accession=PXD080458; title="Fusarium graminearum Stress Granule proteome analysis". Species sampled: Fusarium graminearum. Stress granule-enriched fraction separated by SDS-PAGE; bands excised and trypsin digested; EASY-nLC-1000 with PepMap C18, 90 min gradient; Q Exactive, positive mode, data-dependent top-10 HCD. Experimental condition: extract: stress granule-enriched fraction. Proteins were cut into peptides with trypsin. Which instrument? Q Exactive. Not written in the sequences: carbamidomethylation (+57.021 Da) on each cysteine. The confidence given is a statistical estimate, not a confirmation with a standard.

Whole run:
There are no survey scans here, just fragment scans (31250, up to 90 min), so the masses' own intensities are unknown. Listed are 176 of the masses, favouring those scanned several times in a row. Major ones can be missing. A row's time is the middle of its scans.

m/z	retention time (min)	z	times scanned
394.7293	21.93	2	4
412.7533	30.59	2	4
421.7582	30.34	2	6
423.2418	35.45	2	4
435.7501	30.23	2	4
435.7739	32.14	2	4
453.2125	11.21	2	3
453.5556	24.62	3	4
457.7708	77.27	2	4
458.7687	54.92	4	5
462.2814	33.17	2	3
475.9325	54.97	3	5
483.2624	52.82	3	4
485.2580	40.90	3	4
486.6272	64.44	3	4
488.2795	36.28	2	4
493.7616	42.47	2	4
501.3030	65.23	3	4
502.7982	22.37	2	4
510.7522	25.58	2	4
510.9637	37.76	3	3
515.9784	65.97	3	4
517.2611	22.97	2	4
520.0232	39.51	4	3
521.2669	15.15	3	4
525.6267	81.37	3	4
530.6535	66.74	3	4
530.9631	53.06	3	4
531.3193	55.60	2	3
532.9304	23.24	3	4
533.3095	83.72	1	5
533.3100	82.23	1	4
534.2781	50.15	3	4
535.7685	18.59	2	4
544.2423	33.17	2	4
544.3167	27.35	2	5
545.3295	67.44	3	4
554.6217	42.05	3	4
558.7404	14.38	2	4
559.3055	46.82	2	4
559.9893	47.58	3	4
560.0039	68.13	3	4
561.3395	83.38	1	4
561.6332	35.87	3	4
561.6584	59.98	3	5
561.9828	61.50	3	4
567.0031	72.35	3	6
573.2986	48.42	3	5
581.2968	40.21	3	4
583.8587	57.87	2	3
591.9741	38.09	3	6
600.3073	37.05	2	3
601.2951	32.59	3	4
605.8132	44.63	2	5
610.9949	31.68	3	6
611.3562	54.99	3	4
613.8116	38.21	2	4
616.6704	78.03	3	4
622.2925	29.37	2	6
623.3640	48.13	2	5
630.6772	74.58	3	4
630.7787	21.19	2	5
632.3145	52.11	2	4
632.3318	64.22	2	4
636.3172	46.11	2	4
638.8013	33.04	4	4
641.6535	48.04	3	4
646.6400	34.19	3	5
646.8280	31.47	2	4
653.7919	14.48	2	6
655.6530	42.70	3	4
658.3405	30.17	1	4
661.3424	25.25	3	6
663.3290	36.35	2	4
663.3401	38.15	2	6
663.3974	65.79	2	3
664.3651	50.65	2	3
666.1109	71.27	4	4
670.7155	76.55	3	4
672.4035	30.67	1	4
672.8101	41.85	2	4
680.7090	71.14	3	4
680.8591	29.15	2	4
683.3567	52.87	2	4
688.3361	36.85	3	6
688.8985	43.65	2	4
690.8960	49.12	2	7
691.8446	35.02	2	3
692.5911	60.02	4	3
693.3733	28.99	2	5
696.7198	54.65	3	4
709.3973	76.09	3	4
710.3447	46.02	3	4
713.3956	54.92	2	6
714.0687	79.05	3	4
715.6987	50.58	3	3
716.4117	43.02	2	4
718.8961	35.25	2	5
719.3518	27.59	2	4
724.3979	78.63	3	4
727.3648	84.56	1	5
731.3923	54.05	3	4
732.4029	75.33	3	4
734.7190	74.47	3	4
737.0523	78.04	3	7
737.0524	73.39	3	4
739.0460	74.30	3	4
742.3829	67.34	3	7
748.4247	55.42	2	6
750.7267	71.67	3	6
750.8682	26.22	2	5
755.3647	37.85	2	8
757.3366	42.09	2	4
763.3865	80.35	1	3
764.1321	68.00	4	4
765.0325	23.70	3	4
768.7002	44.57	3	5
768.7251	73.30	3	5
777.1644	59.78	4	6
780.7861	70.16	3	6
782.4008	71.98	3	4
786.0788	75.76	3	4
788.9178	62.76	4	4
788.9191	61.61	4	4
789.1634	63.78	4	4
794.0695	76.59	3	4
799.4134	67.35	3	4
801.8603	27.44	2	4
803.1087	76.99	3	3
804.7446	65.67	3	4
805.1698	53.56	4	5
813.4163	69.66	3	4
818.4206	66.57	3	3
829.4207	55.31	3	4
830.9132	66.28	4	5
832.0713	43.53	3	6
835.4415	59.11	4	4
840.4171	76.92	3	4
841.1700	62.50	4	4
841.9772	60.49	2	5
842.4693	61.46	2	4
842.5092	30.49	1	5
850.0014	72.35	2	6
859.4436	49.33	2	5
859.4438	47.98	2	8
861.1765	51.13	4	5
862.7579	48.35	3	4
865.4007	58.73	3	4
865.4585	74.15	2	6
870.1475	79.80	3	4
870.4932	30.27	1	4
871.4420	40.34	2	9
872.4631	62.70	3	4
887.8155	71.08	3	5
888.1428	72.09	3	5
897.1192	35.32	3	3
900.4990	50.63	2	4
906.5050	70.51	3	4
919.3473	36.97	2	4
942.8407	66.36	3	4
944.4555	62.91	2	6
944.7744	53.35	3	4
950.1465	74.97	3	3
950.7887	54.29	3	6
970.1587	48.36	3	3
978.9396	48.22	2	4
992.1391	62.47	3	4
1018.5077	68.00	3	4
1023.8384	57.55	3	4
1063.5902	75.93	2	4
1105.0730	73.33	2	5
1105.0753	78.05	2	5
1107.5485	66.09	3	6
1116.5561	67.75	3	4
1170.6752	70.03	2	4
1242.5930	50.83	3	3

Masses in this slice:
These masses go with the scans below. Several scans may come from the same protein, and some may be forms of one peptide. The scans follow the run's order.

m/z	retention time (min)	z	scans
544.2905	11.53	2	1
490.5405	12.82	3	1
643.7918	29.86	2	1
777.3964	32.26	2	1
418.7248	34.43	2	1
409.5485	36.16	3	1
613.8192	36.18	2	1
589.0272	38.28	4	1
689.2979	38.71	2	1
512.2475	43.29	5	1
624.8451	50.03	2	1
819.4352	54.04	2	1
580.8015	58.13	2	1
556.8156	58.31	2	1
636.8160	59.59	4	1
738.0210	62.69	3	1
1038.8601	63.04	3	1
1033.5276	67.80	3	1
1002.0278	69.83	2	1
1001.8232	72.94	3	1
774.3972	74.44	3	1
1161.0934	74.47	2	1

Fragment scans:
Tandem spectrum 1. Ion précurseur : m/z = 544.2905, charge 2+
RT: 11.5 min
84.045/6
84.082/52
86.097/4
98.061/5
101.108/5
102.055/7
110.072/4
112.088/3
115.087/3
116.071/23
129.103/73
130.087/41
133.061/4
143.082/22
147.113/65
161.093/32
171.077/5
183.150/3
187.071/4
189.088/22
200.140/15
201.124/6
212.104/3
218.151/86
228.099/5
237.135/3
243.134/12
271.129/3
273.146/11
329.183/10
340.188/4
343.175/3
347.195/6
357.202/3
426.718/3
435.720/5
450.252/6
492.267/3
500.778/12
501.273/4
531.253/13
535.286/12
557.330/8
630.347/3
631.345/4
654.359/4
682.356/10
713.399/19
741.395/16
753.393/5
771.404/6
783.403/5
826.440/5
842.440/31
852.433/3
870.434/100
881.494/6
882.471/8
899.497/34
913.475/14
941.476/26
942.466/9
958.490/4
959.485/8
What each peak is: 84.045 = immonium E-H2O | 84.082 = immonium K-NH3 | 86.097 = immonium L/I | 101.108 = immonium K | 102.055 = immonium E | 112.088 = immonium R-NH3 | 129.103 = y1-H2O | 130.087 = y1-NH3 | 147.113 = y1 | 161.093 = a2 | 171.077 = b2-H2O | 187.071 = int GE | 189.088 = b2 | 200.140 = y2-H2O | 201.124 = y2-NH3 | 218.151 = y2 | 228.099 = b3-H2O | 243.134 = int IE | 329.183 = y3-H2O | 340.188 = int PIE | 343.175 = int GER | 347.195 = y3 | 426.718 = b8-H2O^2+ | 435.720 = b8^2+ | 450.252 = y8^2+ | 492.267 = y9-NH3^2+ | 500.778 = y9^2+ | 531.253 = b5 | 535.286 = precursor-H2O^2+ | 557.330 = y5 | 713.399 = a7 | 741.395 = b7 | 842.440 = a8 | 870.434 = b8 | 881.494 = y8-H2O | 882.471 = y8-NH3 | 899.497 = y8 | 913.475 = a9 | 941.476 = b9
Hits:
- STGERPIEAK | 99%
From: Serine aminopeptidase S33 domain-containing protein (FUG_LOCUS512000, A0A4E9EKP0, Gibberella zeae)

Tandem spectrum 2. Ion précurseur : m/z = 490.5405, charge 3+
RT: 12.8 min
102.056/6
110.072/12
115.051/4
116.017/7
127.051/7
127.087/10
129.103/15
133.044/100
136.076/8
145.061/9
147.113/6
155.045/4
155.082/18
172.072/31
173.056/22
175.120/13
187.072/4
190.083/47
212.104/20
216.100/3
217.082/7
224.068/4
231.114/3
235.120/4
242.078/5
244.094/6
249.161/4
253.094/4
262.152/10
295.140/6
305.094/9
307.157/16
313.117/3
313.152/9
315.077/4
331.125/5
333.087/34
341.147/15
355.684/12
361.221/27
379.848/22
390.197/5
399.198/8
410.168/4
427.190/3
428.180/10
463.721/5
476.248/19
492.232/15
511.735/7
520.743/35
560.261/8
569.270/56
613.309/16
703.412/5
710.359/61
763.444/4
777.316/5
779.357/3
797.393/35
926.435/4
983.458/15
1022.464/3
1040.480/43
What each peak is: 102.056 = immonium E | 110.072 = immonium H | 115.051 = int GG | 127.087 = int PG-CO | 133.044 = immonium C(cam) | 145.061 = a2 | 155.045 = b2-H2O | 155.082 = int PG | 173.056 = b2 | 175.120 = y1 | 187.072 = int GE | 212.104 = int PGG | 217.082 = int ES | 235.120 = int PH | 244.094 = int GGE | 253.094 = int HD | 262.152 = y2 | 305.094 = a3 | 307.157 = y5^2+ | 315.077 = b3-H2O | 331.125 = int GGES | 333.087 = b3 | 341.147 = int PGGE | 355.684 = y6^2+ | 361.221 = y3 | 379.848 = y11^3+ | 390.197 = y7-H2O^2+ | 399.198 = y7^2+ | 428.180 = int PGGES | 463.721 = y8^2+ | 476.248 = y4 | 492.232 = y9^2+ | 511.735 = y10-H2O^2+ | 520.743 = y10^2+ | 560.261 = y11-H2O^2+ | 569.270 = y11^2+ | 613.309 = y5 | 710.359 = y6 | 797.393 = y7 | 926.435 = y8 | 983.458 = y9 | 1022.464 = y10-H2O | 1040.480 = y10
Hits:
- DGCPGGESPHDVSR | 99%
From: Phosphoglycerate mutase (FUG_LOCUS251662, A0A4V6J7I1, Gibberella zeae)

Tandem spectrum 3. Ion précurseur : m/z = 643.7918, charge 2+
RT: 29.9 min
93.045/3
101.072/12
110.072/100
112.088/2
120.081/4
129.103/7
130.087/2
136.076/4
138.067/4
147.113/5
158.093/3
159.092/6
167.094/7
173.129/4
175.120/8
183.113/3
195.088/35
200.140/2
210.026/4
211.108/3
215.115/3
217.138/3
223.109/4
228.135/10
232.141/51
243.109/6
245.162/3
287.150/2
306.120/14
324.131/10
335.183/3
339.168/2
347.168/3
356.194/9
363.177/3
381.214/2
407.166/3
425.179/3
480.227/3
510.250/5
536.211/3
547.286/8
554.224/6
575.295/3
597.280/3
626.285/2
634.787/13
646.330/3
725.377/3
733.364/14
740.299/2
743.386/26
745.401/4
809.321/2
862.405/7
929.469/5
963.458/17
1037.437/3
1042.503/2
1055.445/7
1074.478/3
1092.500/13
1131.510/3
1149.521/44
What each peak is: 110.072 = immonium H | 112.088 = immonium R-NH3 | 158.093 = y1-NH3 | 159.092 = immonium W | 167.094 = a2 | 175.120 = y1 | 195.088 = b2 | 215.115 = y2-NH3 | 232.141 = y2 | 306.120 = b3-H2O | 324.131 = b3 | 347.168 = y3 | 407.166 = b4-H2O | 425.179 = b4 | 536.211 = b5-H2O | 547.286 = y5 | 554.224 = b5 | 634.787 = precursor-H2O^2+ | 733.364 = y6 | 740.299 = b6 | 809.321 = b7-H2O | 862.405 = y7 | 963.458 = y8 | 1037.437 = b9-H2O | 1055.445 = b9 | 1074.478 = y9-H2O | 1092.500 = y9 | 1131.510 = y10-H2O | 1149.521 = y10
Hits:
- HGETEWSLDGR | 99%
From: Phosphoglycerate mutase (FUG_LOCUS251662, A0A4V6J7I1, Gibberella zeae)
Another precursor seems to contribute: LNQWPAGHFSK, charge 2, m/z 642.83; its peaks: 147.113 = y1 | 228.135 = b2 | 356.194 = b3 | 381.214 = y3 | 575.295 = y5 | 646.330 = y6 | 743.386 = y7 | 929.469 = y8

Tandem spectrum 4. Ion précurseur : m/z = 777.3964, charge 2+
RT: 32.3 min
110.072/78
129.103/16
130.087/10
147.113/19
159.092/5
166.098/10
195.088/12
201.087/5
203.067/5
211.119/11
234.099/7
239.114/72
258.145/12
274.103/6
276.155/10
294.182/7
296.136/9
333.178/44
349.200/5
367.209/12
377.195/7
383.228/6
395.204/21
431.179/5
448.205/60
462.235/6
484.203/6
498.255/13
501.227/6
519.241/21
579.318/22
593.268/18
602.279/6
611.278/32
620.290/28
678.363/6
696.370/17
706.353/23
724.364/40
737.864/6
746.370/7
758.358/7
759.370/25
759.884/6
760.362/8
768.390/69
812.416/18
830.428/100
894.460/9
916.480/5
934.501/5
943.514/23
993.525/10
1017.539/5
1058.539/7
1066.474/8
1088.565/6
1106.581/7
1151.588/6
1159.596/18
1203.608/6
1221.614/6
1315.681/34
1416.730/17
What each peak is: 110.072 = immonium H | 129.103 = y1-H2O | 130.087 = y1-NH3 | 147.113 = y1 | 211.119 = a2 | 239.114 = b2 | 258.145 = y2-H2O | 276.155 = y2 | 296.136 = b3 | 333.178 = y3 | 367.209 = a4 | 377.195 = b4-H2O | 383.228 = int PLTA | 395.204 = b4 | 431.179 = y4-NH3 | 448.205 = y4 | 498.255 = int PLTAN(+0.98) | 501.227 = y5-H2O | 519.241 = y5 | 593.268 = b6-H2O | 602.279 = y6-H2O | 611.278 = b6 | 620.290 = y6 | 696.370 = a7 | 706.353 = b7-H2O | 724.364 = b7 | 768.390 = precursor-H2O^2+ | 812.416 = y8-H2O | 830.428 = y8 | 934.501 = b9 | 943.514 = y9 | 1017.539 = b10-H2O | 1058.539 = y10 | 1106.581 = b11 | 1159.596 = y11 | 1203.608 = b12-H2O | 1221.614 = b12 | 1315.681 = y13 | 1416.730 = y14
Hits:
- HTGVTDIPLTAN(+0.98)GEK | 99%
From: Phosphoglycerate mutase (FUG_LOCUS251662, A0A4V6J7I1, Gibberella zeae)

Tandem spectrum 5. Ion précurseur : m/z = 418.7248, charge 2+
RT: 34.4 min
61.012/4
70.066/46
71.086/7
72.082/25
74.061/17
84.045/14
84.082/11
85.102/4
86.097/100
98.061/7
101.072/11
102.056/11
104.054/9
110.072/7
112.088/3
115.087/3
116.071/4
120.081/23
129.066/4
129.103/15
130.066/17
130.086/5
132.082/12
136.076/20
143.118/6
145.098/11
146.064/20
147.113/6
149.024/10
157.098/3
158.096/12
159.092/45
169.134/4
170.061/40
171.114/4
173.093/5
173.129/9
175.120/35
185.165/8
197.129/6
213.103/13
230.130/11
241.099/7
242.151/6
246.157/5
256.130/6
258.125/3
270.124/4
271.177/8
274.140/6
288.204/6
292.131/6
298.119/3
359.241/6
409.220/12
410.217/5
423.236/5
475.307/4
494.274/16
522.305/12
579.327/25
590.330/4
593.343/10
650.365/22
What each peak is: 86.097 = immonium L/I | 112.088 = immonium R-NH3 | 136.076 = immonium Y | 159.092 = immonium W | 175.120 = y1 | 230.130 = a2 | 258.125 = b2 | 271.177 = y2-NH3 | 288.204 = y2 | 292.131 = int AGY | 359.241 = y3 | 410.217 = precursor-NH3^2+ | 522.305 = y4 | 579.327 = y5 | 650.365 = y6
Hits:
- WAGYALR | 99%
From: Phosphoglycerate mutase (FUG_LOCUS251662, A0A4V6J7I1, Gibberella zeae)

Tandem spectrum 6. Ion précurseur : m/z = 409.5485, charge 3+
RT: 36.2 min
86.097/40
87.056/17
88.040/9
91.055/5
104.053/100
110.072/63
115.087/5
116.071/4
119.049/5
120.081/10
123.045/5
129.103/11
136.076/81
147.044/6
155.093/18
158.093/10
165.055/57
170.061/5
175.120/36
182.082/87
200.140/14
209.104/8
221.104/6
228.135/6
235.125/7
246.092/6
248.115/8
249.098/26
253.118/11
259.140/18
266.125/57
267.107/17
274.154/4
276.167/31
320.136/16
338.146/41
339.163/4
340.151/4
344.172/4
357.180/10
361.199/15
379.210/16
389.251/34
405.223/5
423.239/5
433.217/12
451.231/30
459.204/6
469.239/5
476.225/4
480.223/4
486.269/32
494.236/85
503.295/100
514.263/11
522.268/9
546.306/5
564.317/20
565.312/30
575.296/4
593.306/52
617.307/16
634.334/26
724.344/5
What each peak is: 86.097 = immonium L/I | 87.056 = immonium N | 88.040 = immonium D | 104.053 = immonium M | 110.072 = immonium H | 158.093 = y1-NH3 | 175.120 = y1 | 200.140 = int NL-CO | 228.135 = int NL | 246.092 = int MN | 248.115 = b2-H2O | 249.098 = b2-NH3 | 259.140 = y2-NH3 | 266.125 = b2 | 276.167 = y2 | 357.180 = int QLD | 361.199 = b3-H2O | 379.210 = b3 | 389.251 = y3 | 476.225 = b4-H2O | 486.269 = y4-NH3 | 494.236 = b4 | 503.295 = y4 | 565.312 = a5 | 575.296 = b5-H2O | 593.306 = b5 | 617.307 = y5-NH3 | 634.334 = y5 | 724.344 = b6
Hits:
- HQLDVMNLTR | 99%
From: Serine aminopeptidase S33 domain-containing protein (FUG_LOCUS512000, A0A4E9EKP0, Gibberella zeae)

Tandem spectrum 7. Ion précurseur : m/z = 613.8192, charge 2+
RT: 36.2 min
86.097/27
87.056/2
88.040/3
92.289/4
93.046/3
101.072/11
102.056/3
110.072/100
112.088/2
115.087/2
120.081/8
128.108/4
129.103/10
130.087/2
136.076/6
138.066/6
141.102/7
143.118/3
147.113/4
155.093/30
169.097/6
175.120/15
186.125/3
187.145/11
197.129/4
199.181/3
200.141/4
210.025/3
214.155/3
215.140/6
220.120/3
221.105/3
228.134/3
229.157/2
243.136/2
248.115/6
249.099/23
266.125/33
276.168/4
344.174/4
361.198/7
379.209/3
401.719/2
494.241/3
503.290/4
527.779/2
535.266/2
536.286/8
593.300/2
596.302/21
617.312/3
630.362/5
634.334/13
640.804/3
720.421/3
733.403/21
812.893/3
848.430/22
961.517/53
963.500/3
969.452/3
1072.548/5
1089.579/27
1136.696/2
Same neutral mass as scan 6, at another charge and at about the same time. The peaks in common include scan 6's b2, b3, b4, b5, y1, y2, y4 and y5.
What each peak is: 86.097 = immonium L/I | 87.056 = immonium N | 88.040 = immonium D | 101.072 = immonium Q | 110.072 = immonium H | 112.088 = immonium R-NH3 | 175.120 = y1 | 187.145 = int LT-CO | 197.129 = int LT-H2O | 200.141 = int NL-CO | 215.140 = int LT | 228.134 = int NL | 248.115 = b2-H2O | 249.099 = b2-NH3 | 266.125 = b2 | 276.168 = y2 | 361.198 = b3-H2O | 379.209 = b3 | 494.241 = b4 | 503.290 = y4 | 536.286 = y9-H2O^2+ | 593.300 = b5 | 617.312 = y5-NH3 | 634.334 = y5 | 733.403 = y6 | 848.430 = y7 | 961.517 = y8 | 1072.548 = y9-NH3 | 1089.579 = y9
Hits:
- HQLDVMNLTR | 99%
From: Serine aminopeptidase S33 domain-containing protein (FUG_LOCUS512000, A0A4E9EKP0, Gibberella zeae)

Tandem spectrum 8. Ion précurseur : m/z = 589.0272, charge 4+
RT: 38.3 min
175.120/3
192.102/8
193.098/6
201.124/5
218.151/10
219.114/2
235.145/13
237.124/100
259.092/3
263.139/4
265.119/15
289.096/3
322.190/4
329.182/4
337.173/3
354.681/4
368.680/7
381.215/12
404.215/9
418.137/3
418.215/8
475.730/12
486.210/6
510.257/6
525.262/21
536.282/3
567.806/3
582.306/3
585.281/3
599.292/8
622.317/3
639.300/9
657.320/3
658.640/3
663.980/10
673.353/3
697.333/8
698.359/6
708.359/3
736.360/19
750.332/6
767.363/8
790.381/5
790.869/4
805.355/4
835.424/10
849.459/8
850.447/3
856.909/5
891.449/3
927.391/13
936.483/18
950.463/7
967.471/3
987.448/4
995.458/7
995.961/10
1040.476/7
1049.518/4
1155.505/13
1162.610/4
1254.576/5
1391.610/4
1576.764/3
What each peak is: 201.124 = y2-NH3 | 218.151 = y2 | 235.145 = int YV-CO | 237.124 = a2 | 259.092 = int EE | 263.139 = int YV | 265.119 = b2 | 289.096 = int CQ | 322.190 = int HAL | 381.215 = y3 | 418.137 = int CQE | 510.257 = y4 | 639.300 = y5 | 657.320 = b12^2+ | 663.980 = y17^3+ | 750.332 = y6-NH3 | 767.363 = y6 | 856.909 = y14^2+ | 927.391 = y7 | 995.458 = y17^2+ | 995.961 = y17^2+ isotope | 1040.476 = y8 | 1155.505 = y9 | 1254.576 = y10
Hits:
- TYVGGYHALHVDLCQEEYAK | 99%
From: Serine aminopeptidase S33 domain-containing protein (FUG_LOCUS512000, A0A4E9EKP0, Gibberella zeae)

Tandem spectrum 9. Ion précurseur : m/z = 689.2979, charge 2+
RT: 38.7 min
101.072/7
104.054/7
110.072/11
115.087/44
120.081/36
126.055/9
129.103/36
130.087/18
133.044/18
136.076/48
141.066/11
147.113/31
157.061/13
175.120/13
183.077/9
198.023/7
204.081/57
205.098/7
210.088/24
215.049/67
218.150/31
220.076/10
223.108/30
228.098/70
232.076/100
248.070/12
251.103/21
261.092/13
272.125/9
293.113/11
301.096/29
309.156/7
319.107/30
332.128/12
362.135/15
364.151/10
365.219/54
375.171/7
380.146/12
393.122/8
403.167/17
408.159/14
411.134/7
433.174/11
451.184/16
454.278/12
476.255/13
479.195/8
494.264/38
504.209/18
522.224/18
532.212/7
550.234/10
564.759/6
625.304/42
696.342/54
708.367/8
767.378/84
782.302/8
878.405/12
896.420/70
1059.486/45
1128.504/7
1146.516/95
What each peak is: 104.054 = immonium M | 120.081 = immonium F | 129.103 = y1-H2O | 130.087 = y1-NH3 | 133.044 = immonium C(cam) | 136.076 = immonium Y | 147.113 = y1 | 204.081 = a2 | 218.150 = y2 | 220.076 = int CS-CO | 223.108 = int SY-CO | 232.076 = b2 | 248.070 = int CS | 251.103 = int SY | 261.092 = int ME | 272.125 = int EAA | 293.113 = int YE | 301.096 = b3-H2O | 319.107 = b3 | 332.128 = int AME | 362.135 = int SYE-H2O | 364.151 = int YEA | 365.219 = y3 | 380.146 = int SYE | 393.122 = int CSY-H2O | 403.167 = int EAAM | 408.159 = int MEF | 411.134 = int CSY | 451.184 = int SYEA | 476.255 = y4-H2O | 479.195 = int AMEF | 494.264 = y4 | 564.759 = y10-H2O^2+ | 625.304 = y5 | 696.342 = y6 | 767.378 = y7 | 878.405 = y8-H2O | 896.420 = y8 | 1059.486 = y9 | 1128.504 = y10-H2O | 1146.516 = y10
Hits:
- ACSYEAAMEFAK | 90%
From: Serine aminopeptidase S33 domain-containing protein (FUG_LOCUS512000, A0A4E9EKP0, Gibberella zeae)

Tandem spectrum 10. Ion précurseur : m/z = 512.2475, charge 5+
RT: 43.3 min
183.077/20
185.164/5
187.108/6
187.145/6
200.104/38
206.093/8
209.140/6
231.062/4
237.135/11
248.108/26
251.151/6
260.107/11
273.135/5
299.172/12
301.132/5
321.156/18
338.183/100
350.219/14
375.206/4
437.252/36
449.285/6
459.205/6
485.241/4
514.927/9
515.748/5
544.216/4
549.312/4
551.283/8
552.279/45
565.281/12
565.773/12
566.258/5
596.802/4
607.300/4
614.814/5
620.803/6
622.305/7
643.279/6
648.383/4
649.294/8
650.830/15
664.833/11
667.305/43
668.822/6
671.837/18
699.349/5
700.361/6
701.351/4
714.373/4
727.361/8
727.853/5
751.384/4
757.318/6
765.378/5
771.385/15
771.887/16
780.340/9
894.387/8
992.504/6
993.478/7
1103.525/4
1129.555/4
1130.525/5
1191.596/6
What each peak is: 183.077 = b2-NH3 | 200.104 = b2 | 209.140 = int HV-CO | 231.062 = int DD | 237.135 = int HV | 251.151 = int IH | 273.135 = int NW-CO | 299.172 = b3 | 301.132 = int NW | 321.156 = y2-NH3 | 338.183 = y2 | 350.219 = int VIH | 437.252 = y3 | 449.285 = int VIHV | 549.312 = b5 | 552.279 = y4 | 648.383 = b6 | 649.294 = y5-H2O | 664.833 = b12^2+ | 667.305 = y5 | 771.385 = b14^2+ | 771.887 = b14^2+ isotope | 1191.596 = b11
Hits:
- AQVIHVHGFSDHVNWYDDVYR | 99%
From: Serine aminopeptidase S33 domain-containing protein (FUG_LOCUS512000, A0A4E9EKP0, Gibberella zeae)

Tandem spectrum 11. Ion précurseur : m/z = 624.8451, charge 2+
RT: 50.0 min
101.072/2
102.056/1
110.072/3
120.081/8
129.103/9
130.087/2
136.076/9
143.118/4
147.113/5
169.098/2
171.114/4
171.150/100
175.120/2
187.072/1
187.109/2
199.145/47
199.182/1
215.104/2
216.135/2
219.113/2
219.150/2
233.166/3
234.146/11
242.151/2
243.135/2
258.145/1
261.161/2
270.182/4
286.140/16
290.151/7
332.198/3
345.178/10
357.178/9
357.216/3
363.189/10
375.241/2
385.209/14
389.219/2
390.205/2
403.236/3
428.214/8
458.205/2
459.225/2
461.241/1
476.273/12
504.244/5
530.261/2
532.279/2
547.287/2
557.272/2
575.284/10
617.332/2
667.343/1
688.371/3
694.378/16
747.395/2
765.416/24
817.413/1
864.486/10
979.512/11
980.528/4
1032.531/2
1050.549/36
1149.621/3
What each peak is: 102.056 = immonium E | 120.081 = immonium F | 129.103 = y1-H2O | 130.087 = y1-NH3 | 143.118 = int VA-CO | 147.113 = y1 | 171.114 = int VA | 171.150 = a2 | 187.072 = int AD | 187.109 = int DV-CO | 199.145 = b2 | 215.104 = int DV | 216.135 = y2-H2O | 219.113 = int AF | 233.166 = int FI-CO | 234.146 = y2 | 242.151 = int VAA | 243.135 = int IE | 261.161 = int FI | 270.182 = b3 | 286.140 = int VAD | 290.151 = int AAF | 332.198 = int AFI | 345.178 = y3-H2O | 357.178 = int ADVA | 357.216 = a4 | 363.189 = y3 | 385.209 = b4 | 389.219 = int VAAF | 390.205 = int FIE | 403.236 = int AAFI | 461.241 = int AFIE | 476.273 = y4 | 694.378 = y6 | 765.416 = y7 | 864.486 = y8 | 979.512 = y9 | 1032.531 = y10-H2O | 1050.549 = y10 | 1149.621 = y11
Hits:
- VVADVAAFIESK | 99%
From: Serine aminopeptidase S33 domain-containing protein (FUG_LOCUS512000, A0A4E9EKP0, Gibberella zeae)

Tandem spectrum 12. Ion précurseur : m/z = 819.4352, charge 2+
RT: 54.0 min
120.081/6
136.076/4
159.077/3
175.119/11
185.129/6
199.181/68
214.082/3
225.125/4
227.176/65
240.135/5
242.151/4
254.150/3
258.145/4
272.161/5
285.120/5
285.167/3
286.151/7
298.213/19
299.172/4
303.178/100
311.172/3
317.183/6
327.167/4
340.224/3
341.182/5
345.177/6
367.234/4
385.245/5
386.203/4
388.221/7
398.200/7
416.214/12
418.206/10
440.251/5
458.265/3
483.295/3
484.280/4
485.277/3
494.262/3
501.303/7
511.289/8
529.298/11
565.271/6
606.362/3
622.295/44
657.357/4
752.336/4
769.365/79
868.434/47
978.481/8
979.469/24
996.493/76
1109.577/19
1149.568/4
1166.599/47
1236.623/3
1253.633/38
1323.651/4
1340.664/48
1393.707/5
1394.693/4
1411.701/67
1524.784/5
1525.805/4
What each peak is: 120.081 = immonium F | 159.077 = int AS | 175.119 = y1 | 185.129 = int LA | 199.181 = a2 | 227.176 = b2 | 240.135 = int SGI-H2O | 242.151 = int IQ | 254.150 = int LAS-H2O | 258.145 = int SGI | 272.161 = int LAS | 285.167 = y2-H2O | 286.151 = y2-NH3 | 298.213 = b3 | 299.172 = int GIQ | 303.178 = y2 | 345.177 = int SSGI | 367.234 = b4-H2O | 385.245 = b4 | 386.203 = int SGIQ | 418.206 = y3 | 501.303 = a6 | 511.289 = b6-H2O | 529.298 = b6 | 565.271 = y4 | 622.295 = y5 | 752.336 = y6-NH3 | 769.365 = y6 | 868.434 = y7 | 978.481 = y8-H2O | 979.469 = y8-NH3 | 996.493 = y8 | 1109.577 = y9 | 1149.568 = y10-NH3 | 1166.599 = y10 | 1253.633 = y11 | 1340.664 = y12 | 1411.701 = y13 | 1524.784 = y14
Hits:
- ILASSGIQVFGFDQR | 99%
From: Serine aminopeptidase S33 domain-containing protein (FUG_LOCUS512000, A0A4E9EKP0, Gibberella zeae)

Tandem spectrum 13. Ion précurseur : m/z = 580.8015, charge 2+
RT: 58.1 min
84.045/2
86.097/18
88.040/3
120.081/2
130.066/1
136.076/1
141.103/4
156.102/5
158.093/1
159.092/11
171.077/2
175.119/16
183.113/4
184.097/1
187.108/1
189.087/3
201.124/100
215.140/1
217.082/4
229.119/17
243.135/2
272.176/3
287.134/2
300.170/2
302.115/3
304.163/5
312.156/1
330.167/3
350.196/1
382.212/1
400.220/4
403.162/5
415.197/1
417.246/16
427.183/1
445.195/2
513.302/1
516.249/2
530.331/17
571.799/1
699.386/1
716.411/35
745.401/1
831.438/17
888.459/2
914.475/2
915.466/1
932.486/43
What each peak is: 84.045 = immonium E-H2O | 86.097 = immonium L/I | 88.040 = a1 | 158.093 = y1-NH3 | 159.092 = immonium W | 175.119 = y1 | 189.087 = int TD-CO | 201.124 = a2 | 215.140 = int IT | 217.082 = int TD | 229.119 = b2 | 243.135 = int LE | 272.176 = int WI-CO | 287.134 = y2-NH3 | 300.170 = int WI | 302.115 = int DW | 304.163 = y2 | 312.156 = b3-H2O | 330.167 = b3 | 350.196 = y5-NH3^2+ | 400.220 = y3-NH3 | 403.162 = int TDW | 415.197 = int DWI | 417.246 = y3 | 427.183 = b4-H2O | 445.195 = b4 | 513.302 = y4-NH3 | 516.249 = int ITDW | 530.331 = y4 | 571.799 = precursor-H2O^2+ | 699.386 = y5-NH3 | 716.411 = y5 | 831.438 = y6 | 914.475 = y7-H2O | 915.466 = y7-NH3 | 932.486 = y7
Hits:
- DITDWILER | 99%
From: Serine aminopeptidase S33 domain-containing protein (FUG_LOCUS512000, A0A4E9EKP0, Gibberella zeae)

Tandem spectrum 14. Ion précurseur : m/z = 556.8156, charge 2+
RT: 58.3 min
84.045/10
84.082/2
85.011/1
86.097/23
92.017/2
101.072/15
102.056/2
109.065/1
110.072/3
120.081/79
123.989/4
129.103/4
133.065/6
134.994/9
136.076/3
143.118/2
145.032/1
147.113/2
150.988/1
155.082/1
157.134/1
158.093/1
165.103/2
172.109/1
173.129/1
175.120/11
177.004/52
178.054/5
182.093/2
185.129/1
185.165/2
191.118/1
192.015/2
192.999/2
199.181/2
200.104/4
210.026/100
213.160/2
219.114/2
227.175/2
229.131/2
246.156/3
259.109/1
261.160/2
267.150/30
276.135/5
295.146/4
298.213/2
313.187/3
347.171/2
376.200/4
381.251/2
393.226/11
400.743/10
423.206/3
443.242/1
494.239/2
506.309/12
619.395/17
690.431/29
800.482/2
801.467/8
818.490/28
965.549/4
What each peak is: 84.045 = immonium Q-NH3 | 86.097 = immonium L/I | 101.072 = immonium Q | 120.081 = immonium F | 157.134 = int AL-CO | 158.093 = y1-NH3 | 172.109 = int QA-CO | 175.120 = y1 | 185.129 = int AL | 191.118 = int FA-CO | 199.181 = int LI-CO | 200.104 = int QA | 219.114 = int FA | 227.175 = int LI | 229.131 = y2-NH3 | 246.156 = y2 | 261.160 = int IF | 267.150 = a2 | 276.135 = int FQ | 295.146 = b2 | 298.213 = int ALI | 313.187 = int QAL | 347.171 = int FQA | 376.200 = y3-NH3 | 393.226 = y3 | 423.206 = b3 | 494.239 = b4 | 506.309 = y4 | 619.395 = y5 | 690.431 = y6 | 801.467 = y7-NH3 | 818.490 = y7
Hits:
- FFQALIFAR | 99%
From: Amine oxidase (MDCFG202_LOCUS307215, A0A4U9EJR0, Gibberella zeae)

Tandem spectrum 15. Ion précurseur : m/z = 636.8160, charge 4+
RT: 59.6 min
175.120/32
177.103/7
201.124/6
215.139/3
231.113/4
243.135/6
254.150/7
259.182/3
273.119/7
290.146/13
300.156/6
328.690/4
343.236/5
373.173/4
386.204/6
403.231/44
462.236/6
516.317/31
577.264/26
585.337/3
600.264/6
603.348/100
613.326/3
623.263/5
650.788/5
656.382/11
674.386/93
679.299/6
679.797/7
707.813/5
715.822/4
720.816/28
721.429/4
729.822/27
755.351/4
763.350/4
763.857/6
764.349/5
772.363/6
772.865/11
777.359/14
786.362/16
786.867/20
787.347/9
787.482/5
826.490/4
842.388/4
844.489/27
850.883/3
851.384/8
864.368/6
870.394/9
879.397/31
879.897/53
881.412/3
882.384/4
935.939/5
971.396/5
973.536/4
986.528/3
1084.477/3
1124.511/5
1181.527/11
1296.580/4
What each peak is: 175.120 = y1 | 177.103 = a2 | 201.124 = int SL | 215.139 = int TL | 243.135 = int LE | 273.119 = y2-NH3 | 290.146 = y2 | 300.156 = int LEG | 328.690 = y6-H2O^2+ | 373.173 = int KED | 386.204 = y3-NH3 | 403.231 = y3 | 462.236 = b4 | 516.317 = y4 | 577.264 = b5 | 585.337 = y5-H2O | 600.264 = b10^2+ | 603.348 = y5 | 623.263 = int PLCHD | 650.788 = b11^2+ | 674.386 = y6 | 679.299 = b12^2+ | 679.797 = b12^2+ isotope | 720.816 = b13-H2O^2+ | 729.822 = b13^2+ | 777.359 = b14-H2O^2+ | 786.362 = b14^2+ | 786.867 = b14^2+ isotope | 844.489 = y8 | 850.883 = b15^2+ | 870.394 = b16-H2O^2+ | 879.397 = b16^2+ | 879.897 = b16^2+ isotope | 935.939 = b17^2+ | 973.536 = y9
Hits:
- GFKEDPLCHDTGTLEGLASLLDR | 99%
From: Serine aminopeptidase S33 domain-containing protein (FUG_LOCUS512000, A0A4E9EKP0, Gibberella zeae)

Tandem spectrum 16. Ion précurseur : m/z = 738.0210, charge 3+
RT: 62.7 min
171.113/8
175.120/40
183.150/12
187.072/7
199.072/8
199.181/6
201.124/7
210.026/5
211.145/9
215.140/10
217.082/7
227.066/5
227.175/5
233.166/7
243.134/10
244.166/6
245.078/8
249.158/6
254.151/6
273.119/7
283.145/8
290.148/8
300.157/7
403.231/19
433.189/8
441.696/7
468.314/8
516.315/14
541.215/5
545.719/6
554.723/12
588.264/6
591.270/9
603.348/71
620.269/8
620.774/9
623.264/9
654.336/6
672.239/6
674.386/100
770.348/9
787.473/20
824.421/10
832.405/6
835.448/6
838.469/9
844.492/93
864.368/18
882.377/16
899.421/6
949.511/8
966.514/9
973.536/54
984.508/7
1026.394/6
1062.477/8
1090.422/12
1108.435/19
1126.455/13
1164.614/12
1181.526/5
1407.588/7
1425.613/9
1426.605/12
Compared with scan 15, this peptide measures about 332.19 Da lighter. Recurring here: that scan's y1, y2, y3, y4, y5, y6, y8 and y9. Shifted by that mass, divided by the ion's charge: that scan's b5 to 245.078 (b2 here), b14^2+ to 620.269 (b11^2+ here).
What each peak is: 171.113 = int GL | 175.120 = y1 | 183.150 = int PL-CO | 187.072 = int EG | 199.181 = int LL-CO | 201.124 = int SL | 211.145 = int PL | 215.140 = int TL | 217.082 = a2 | 227.066 = b2-H2O | 227.175 = int LL | 243.134 = int LE | 245.078 = b2 | 273.119 = y2-NH3 | 290.148 = y2 | 300.157 = int LEG | 403.231 = y3 | 516.315 = y4 | 554.723 = b10-H2O^2+ | 603.348 = y5 | 620.269 = b11^2+ | 620.774 = b11^2+ isotope | 623.264 = int PLCHD | 674.386 = y6 | 787.473 = y7 | 844.492 = y8 | 973.536 = y9 | 984.508 = y18^2+ | 1108.435 = b10-H2O | 1126.455 = b10 | 1407.588 = b13-H2O | 1425.613 = b13 | 1426.605 = b13 isotope
Hits:
- EDPLCHDTGTLEGLASLLDR | 99%
From: Serine aminopeptidase S33 domain-containing protein (FUG_LOCUS512000, A0A4E9EKP0, Gibberella zeae)

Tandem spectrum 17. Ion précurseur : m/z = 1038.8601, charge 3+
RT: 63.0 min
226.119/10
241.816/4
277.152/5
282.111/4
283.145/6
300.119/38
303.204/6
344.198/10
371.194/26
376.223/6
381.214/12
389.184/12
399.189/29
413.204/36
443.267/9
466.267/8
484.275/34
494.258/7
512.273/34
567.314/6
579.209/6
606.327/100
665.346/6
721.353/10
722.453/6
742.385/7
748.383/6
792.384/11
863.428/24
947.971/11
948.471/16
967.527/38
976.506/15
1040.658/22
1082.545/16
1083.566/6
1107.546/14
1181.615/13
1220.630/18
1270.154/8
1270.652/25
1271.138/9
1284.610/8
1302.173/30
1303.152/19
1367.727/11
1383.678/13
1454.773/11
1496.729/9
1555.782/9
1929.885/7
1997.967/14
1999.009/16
What each peak is: 282.111 = int PSD-H2O | 300.119 = int PSD | 344.198 = int PVF | 371.194 = int LAAD | 381.214 = y3 | 389.184 = int PQY | 399.189 = int PSDV | 413.204 = b4 | 443.267 = int VPVF | 484.275 = a5 | 494.258 = b5-H2O | 512.273 = b5 | 606.327 = y5 | 721.353 = y6 | 748.383 = b14^2+ | 792.384 = y7 | 863.428 = y8 | 947.971 = b19^2+ | 948.471 = b19^2+ isotope | 976.506 = y9 | 1107.546 = y10 | 1220.630 = y11 | 1270.154 = y25-CH4SO^2+ | 1302.173 = y25^2+
Hits:
- LPSDVPVFVLGHSM(+15.99)GGGEVLMLAADPQYAK | 90%
From: Serine aminopeptidase S33 domain-containing protein (FUG_LOCUS512000, A0A4E9EKP0, Gibberella zeae)
Another precursor seems to contribute: VLYFTSSVVDPSGFIYVGK, charge 2, m/z 1039.55; its peaks: 303.204 = y3 | 376.223 = b3 | 466.267 = y4 | 967.527 = y9 | 1181.615 = y11 | 1367.727 = y13

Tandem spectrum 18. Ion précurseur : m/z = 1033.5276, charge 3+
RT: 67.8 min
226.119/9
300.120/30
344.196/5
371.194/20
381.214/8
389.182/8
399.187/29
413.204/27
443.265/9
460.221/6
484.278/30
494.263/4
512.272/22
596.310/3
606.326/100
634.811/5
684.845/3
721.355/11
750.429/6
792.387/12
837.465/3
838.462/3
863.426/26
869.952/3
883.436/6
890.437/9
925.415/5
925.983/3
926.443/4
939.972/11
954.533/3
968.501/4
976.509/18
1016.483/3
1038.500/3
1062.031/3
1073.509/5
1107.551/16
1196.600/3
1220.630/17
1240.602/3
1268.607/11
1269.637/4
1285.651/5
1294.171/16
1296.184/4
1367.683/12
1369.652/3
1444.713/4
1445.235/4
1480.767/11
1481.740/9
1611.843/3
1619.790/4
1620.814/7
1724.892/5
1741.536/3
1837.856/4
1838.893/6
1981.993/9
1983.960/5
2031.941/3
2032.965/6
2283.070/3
Against scan 17, the neutral mass is about 16.00 Da lighter. Recurring here: that scan's y3, y5, y6, y7, y8, y9, y10 and y11. Moved by the same mass, divided by the ion's charge: that scan's b19^2+ to 939.972, y25^2+ to 1294.171.
What each peak is: 226.119 = int PQ | 300.120 = int PSD | 344.196 = int PVF | 371.194 = int LAAD | 381.214 = y3 | 389.182 = int PQY | 399.187 = int PSDV | 413.204 = b4 | 443.265 = int VPVF | 460.221 = int PQYA | 484.278 = a5 | 494.263 = b5-H2O | 512.272 = b5 | 606.326 = y5 | 721.355 = y6 | 792.387 = y7 | 837.465 = b8-H2O | 863.426 = y8 | 890.437 = b18^2+ | 939.972 = b19^2+ | 954.533 = b9 | 976.509 = y9 | 1016.483 = y20^2+ | 1062.031 = b21^2+ | 1107.551 = y10 | 1220.630 = y11 | 1285.651 = y25-NH3^2+ | 1294.171 = y25^2+ | 1444.713 = y28^2+ | 1619.790 = y16 | 1837.856 = y18 | 2031.941 = y20
Hits:
- LPSDVPVFVLGHSMGGGEVLMLAADPQYAK | 99%
From: Serine aminopeptidase S33 domain-containing protein (FUG_LOCUS512000, A0A4E9EKP0, Gibberella zeae)

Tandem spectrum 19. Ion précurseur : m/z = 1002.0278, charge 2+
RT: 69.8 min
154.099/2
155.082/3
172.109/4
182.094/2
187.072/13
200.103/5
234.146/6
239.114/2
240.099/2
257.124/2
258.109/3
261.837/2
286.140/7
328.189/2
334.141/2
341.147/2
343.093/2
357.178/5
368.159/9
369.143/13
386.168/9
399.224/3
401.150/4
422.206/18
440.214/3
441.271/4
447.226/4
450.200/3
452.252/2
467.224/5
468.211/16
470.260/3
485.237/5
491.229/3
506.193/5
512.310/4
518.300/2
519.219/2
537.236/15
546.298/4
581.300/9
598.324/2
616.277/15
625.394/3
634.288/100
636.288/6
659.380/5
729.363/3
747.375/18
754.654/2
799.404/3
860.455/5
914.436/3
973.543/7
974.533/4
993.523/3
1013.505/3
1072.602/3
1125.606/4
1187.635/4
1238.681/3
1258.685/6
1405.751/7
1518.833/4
What each peak is: nothing assigned
Hits: none found
Seems to contain ions of: QAGEVLFADVLLLPNGMSK, charge 2, m/z 1001.54; its peaks: 200.103 = b2 | 234.146 = y2 | 257.124 = b3 | 386.168 = b4 | 422.206 = y4 | 485.237 = b5 | 598.324 = b6

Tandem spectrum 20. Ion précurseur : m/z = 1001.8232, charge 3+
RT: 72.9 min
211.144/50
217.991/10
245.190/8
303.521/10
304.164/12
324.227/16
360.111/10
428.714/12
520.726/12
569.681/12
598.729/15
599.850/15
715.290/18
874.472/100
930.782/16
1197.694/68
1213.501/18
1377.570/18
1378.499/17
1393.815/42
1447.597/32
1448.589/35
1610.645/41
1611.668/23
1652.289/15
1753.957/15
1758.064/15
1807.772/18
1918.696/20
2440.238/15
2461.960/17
What each peak is: 211.144 = int PL | 324.227 = int PLI | 598.729 = b11-NH3^2+ | 715.290 = b13-H2O^2+ | 874.472 = y8 | 1197.694 = y11 | 1213.501 = b11 | 1393.815 = y13 | 1447.597 = b13 | 1448.589 = b13 isotope | 1610.645 = b14
Hits:
- DTQNGHPDSNFYAYPVPLIPVMDALTK | 60%
- another sequence or form | 40%
From: Amine oxidase (MDCFG202_LOCUS307215, A0A4U9EJR0, Gibberella zeae), if the peptide is right

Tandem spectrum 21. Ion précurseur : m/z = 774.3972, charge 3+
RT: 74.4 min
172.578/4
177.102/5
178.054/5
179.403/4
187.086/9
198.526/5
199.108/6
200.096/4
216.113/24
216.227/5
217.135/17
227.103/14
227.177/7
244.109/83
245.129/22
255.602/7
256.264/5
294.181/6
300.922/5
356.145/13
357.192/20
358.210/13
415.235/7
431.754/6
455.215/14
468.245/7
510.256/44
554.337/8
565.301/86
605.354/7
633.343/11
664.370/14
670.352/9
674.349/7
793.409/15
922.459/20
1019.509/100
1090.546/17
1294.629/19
What each peak is: 199.108 = int PE-CO | 216.113 = a2 | 217.135 = int PF-CO | 227.103 = int PE | 227.177 = int IL | 244.109 = b2 | 245.129 = int PF | 294.181 = y2 | 356.145 = int PEE | 357.192 = b3 | 415.235 = int PFIG | 455.215 = int PEEV | 468.245 = y4 | 510.256 = y9^2+ | 565.301 = y5 | 633.343 = int PFIGFA | 664.370 = y6 | 670.352 = b6 | 793.409 = y7 | 922.459 = y8 | 1019.509 = y9 | 1090.546 = y10 | 1294.629 = y12
Hits:
- GWILEAPFIGFAPEEVPSSFK | 99%
From: Serine aminopeptidase S33 domain-containing protein (FUG_LOCUS512000, A0A4E9EKP0, Gibberella zeae)

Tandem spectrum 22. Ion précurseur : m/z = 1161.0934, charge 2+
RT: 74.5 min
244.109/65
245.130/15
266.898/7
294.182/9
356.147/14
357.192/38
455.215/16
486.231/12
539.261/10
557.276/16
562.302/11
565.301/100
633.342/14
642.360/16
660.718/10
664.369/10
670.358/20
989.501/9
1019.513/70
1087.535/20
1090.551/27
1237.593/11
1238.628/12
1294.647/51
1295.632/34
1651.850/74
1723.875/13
Same neutral mass as scan 21, in a different charge state and at about the same time. Recurring here: scan 21's b3, b6, y2, y5, y6, y9, y10 and y12.
What each peak is: 244.109 = b2 | 245.130 = int PF | 294.182 = y2 | 356.147 = int PEE | 357.192 = b3 | 455.215 = int PEEV | 562.302 = int PFIGF | 565.301 = y5 | 633.342 = int PFIGFA | 642.360 = a6 | 664.369 = y6 | 670.358 = b6 | 1019.513 = y9 | 1090.551 = y10 | 1237.593 = y11 | 1294.647 = y12 | 1651.850 = y15
Hits:
- GWILEAPFIGFAPEEVPSSFK | 99%
From: Serine aminopeptidase S33 domain-containing protein (FUG_LOCUS512000, A0A4E9EKP0, Gibberella zeae)

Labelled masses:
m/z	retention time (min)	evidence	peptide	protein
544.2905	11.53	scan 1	STGERPIEAK	Serine aminopeptidase S33 domain-containing protein (A0A4E9EKP0)
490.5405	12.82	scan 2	DGCPGGESPHDVSR	Phosphoglycerate mutase (A0A4V6J7I1)
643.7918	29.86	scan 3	HGETEWSLDGR	Phosphoglycerate mutase (A0A4V6J7I1)
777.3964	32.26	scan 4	HTGVTDIPLTAN(+0.98)GEK	Phosphoglycerate mutase (A0A4V6J7I1)
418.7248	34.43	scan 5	WAGYALR	Phosphoglycerate mutase (A0A4V6J7I1)
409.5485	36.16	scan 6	HQLDVMNLTR	Serine aminopeptidase S33 domain-containing protein (A0A4E9EKP0)
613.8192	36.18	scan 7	HQLDVMNLTR	Serine aminopeptidase S33 domain-containing protein (A0A4E9EKP0)
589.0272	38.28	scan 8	TYVGGYHALHVDLCQEEYAK	Serine aminopeptidase S33 domain-containing protein (A0A4E9EKP0)
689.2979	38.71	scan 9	ACSYEAAMEFAK	Serine aminopeptidase S33 domain-containing protein (A0A4E9EKP0)
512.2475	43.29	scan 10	AQVIHVHGFSDHVNWYDDVYR	Serine aminopeptidase S33 domain-containing protein (A0A4E9EKP0)
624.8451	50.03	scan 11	VVADVAAFIESK	Serine aminopeptidase S33 domain-containing protein (A0A4E9EKP0)
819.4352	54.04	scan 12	ILASSGIQVFGFDQR	Serine aminopeptidase S33 domain-containing protein (A0A4E9EKP0)
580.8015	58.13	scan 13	DITDWILER	Serine aminopeptidase S33 domain-containing protein (A0A4E9EKP0)
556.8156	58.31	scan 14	FFQALIFAR	Amine oxidase (A0A4U9EJR0)
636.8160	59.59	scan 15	GFKEDPLCHDTGTLEGLASLLDR	Serine aminopeptidase S33 domain-containing protein (A0A4E9EKP0)
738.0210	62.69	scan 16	EDPLCHDTGTLEGLASLLDR	Serine aminopeptidase S33 domain-containing protein (A0A4E9EKP0)
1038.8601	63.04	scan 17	LPSDVPVFVLGHSM(+15.99)GGGEVLMLAADPQYAK	Serine aminopeptidase S33 domain-containing protein (A0A4E9EKP0)
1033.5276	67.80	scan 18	LPSDVPVFVLGHSMGGGEVLMLAADPQYAK	Serine aminopeptidase S33 domain-containing protein (A0A4E9EKP0)
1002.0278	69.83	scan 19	unknown	-
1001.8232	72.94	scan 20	DTQNGHPDSNFYAYPVPLIPVMDALTK (uncertain)	Amine oxidase (A0A4U9EJR0), if the peptide is right
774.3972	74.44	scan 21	GWILEAPFIGFAPEEVPSSFK	Serine aminopeptidase S33 domain-containing protein (A0A4E9EKP0)
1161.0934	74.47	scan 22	GWILEAPFIGFAPEEVPSSFK	Serine aminopeptidase S33 domain-containing protein (A0A4E9EKP0)

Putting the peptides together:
- Scans 1, 6, 7, 8, 9, 10, 11, 12, 13, 15, 16, 17, 18, 21 and 22: 12 peptides of Serine aminopeptidase S33 domain-containing protein (FUG_LOCUS512000, A0A4E9EKP0, Gibberella zeae). These scans cover residues 82-117, 138-179, 186-206, 224-233, 240-262, 290-301 and 312-350 of its 351 residues.
- Scans 2, 3, 4 and 5: 4 peptides of Phosphoglycerate mutase (FUG_LOCUS251662, A0A4V6J7I1, Gibberella zeae). These scans cover residues 11-36, 143-156 and 200-206 of its 248 residues.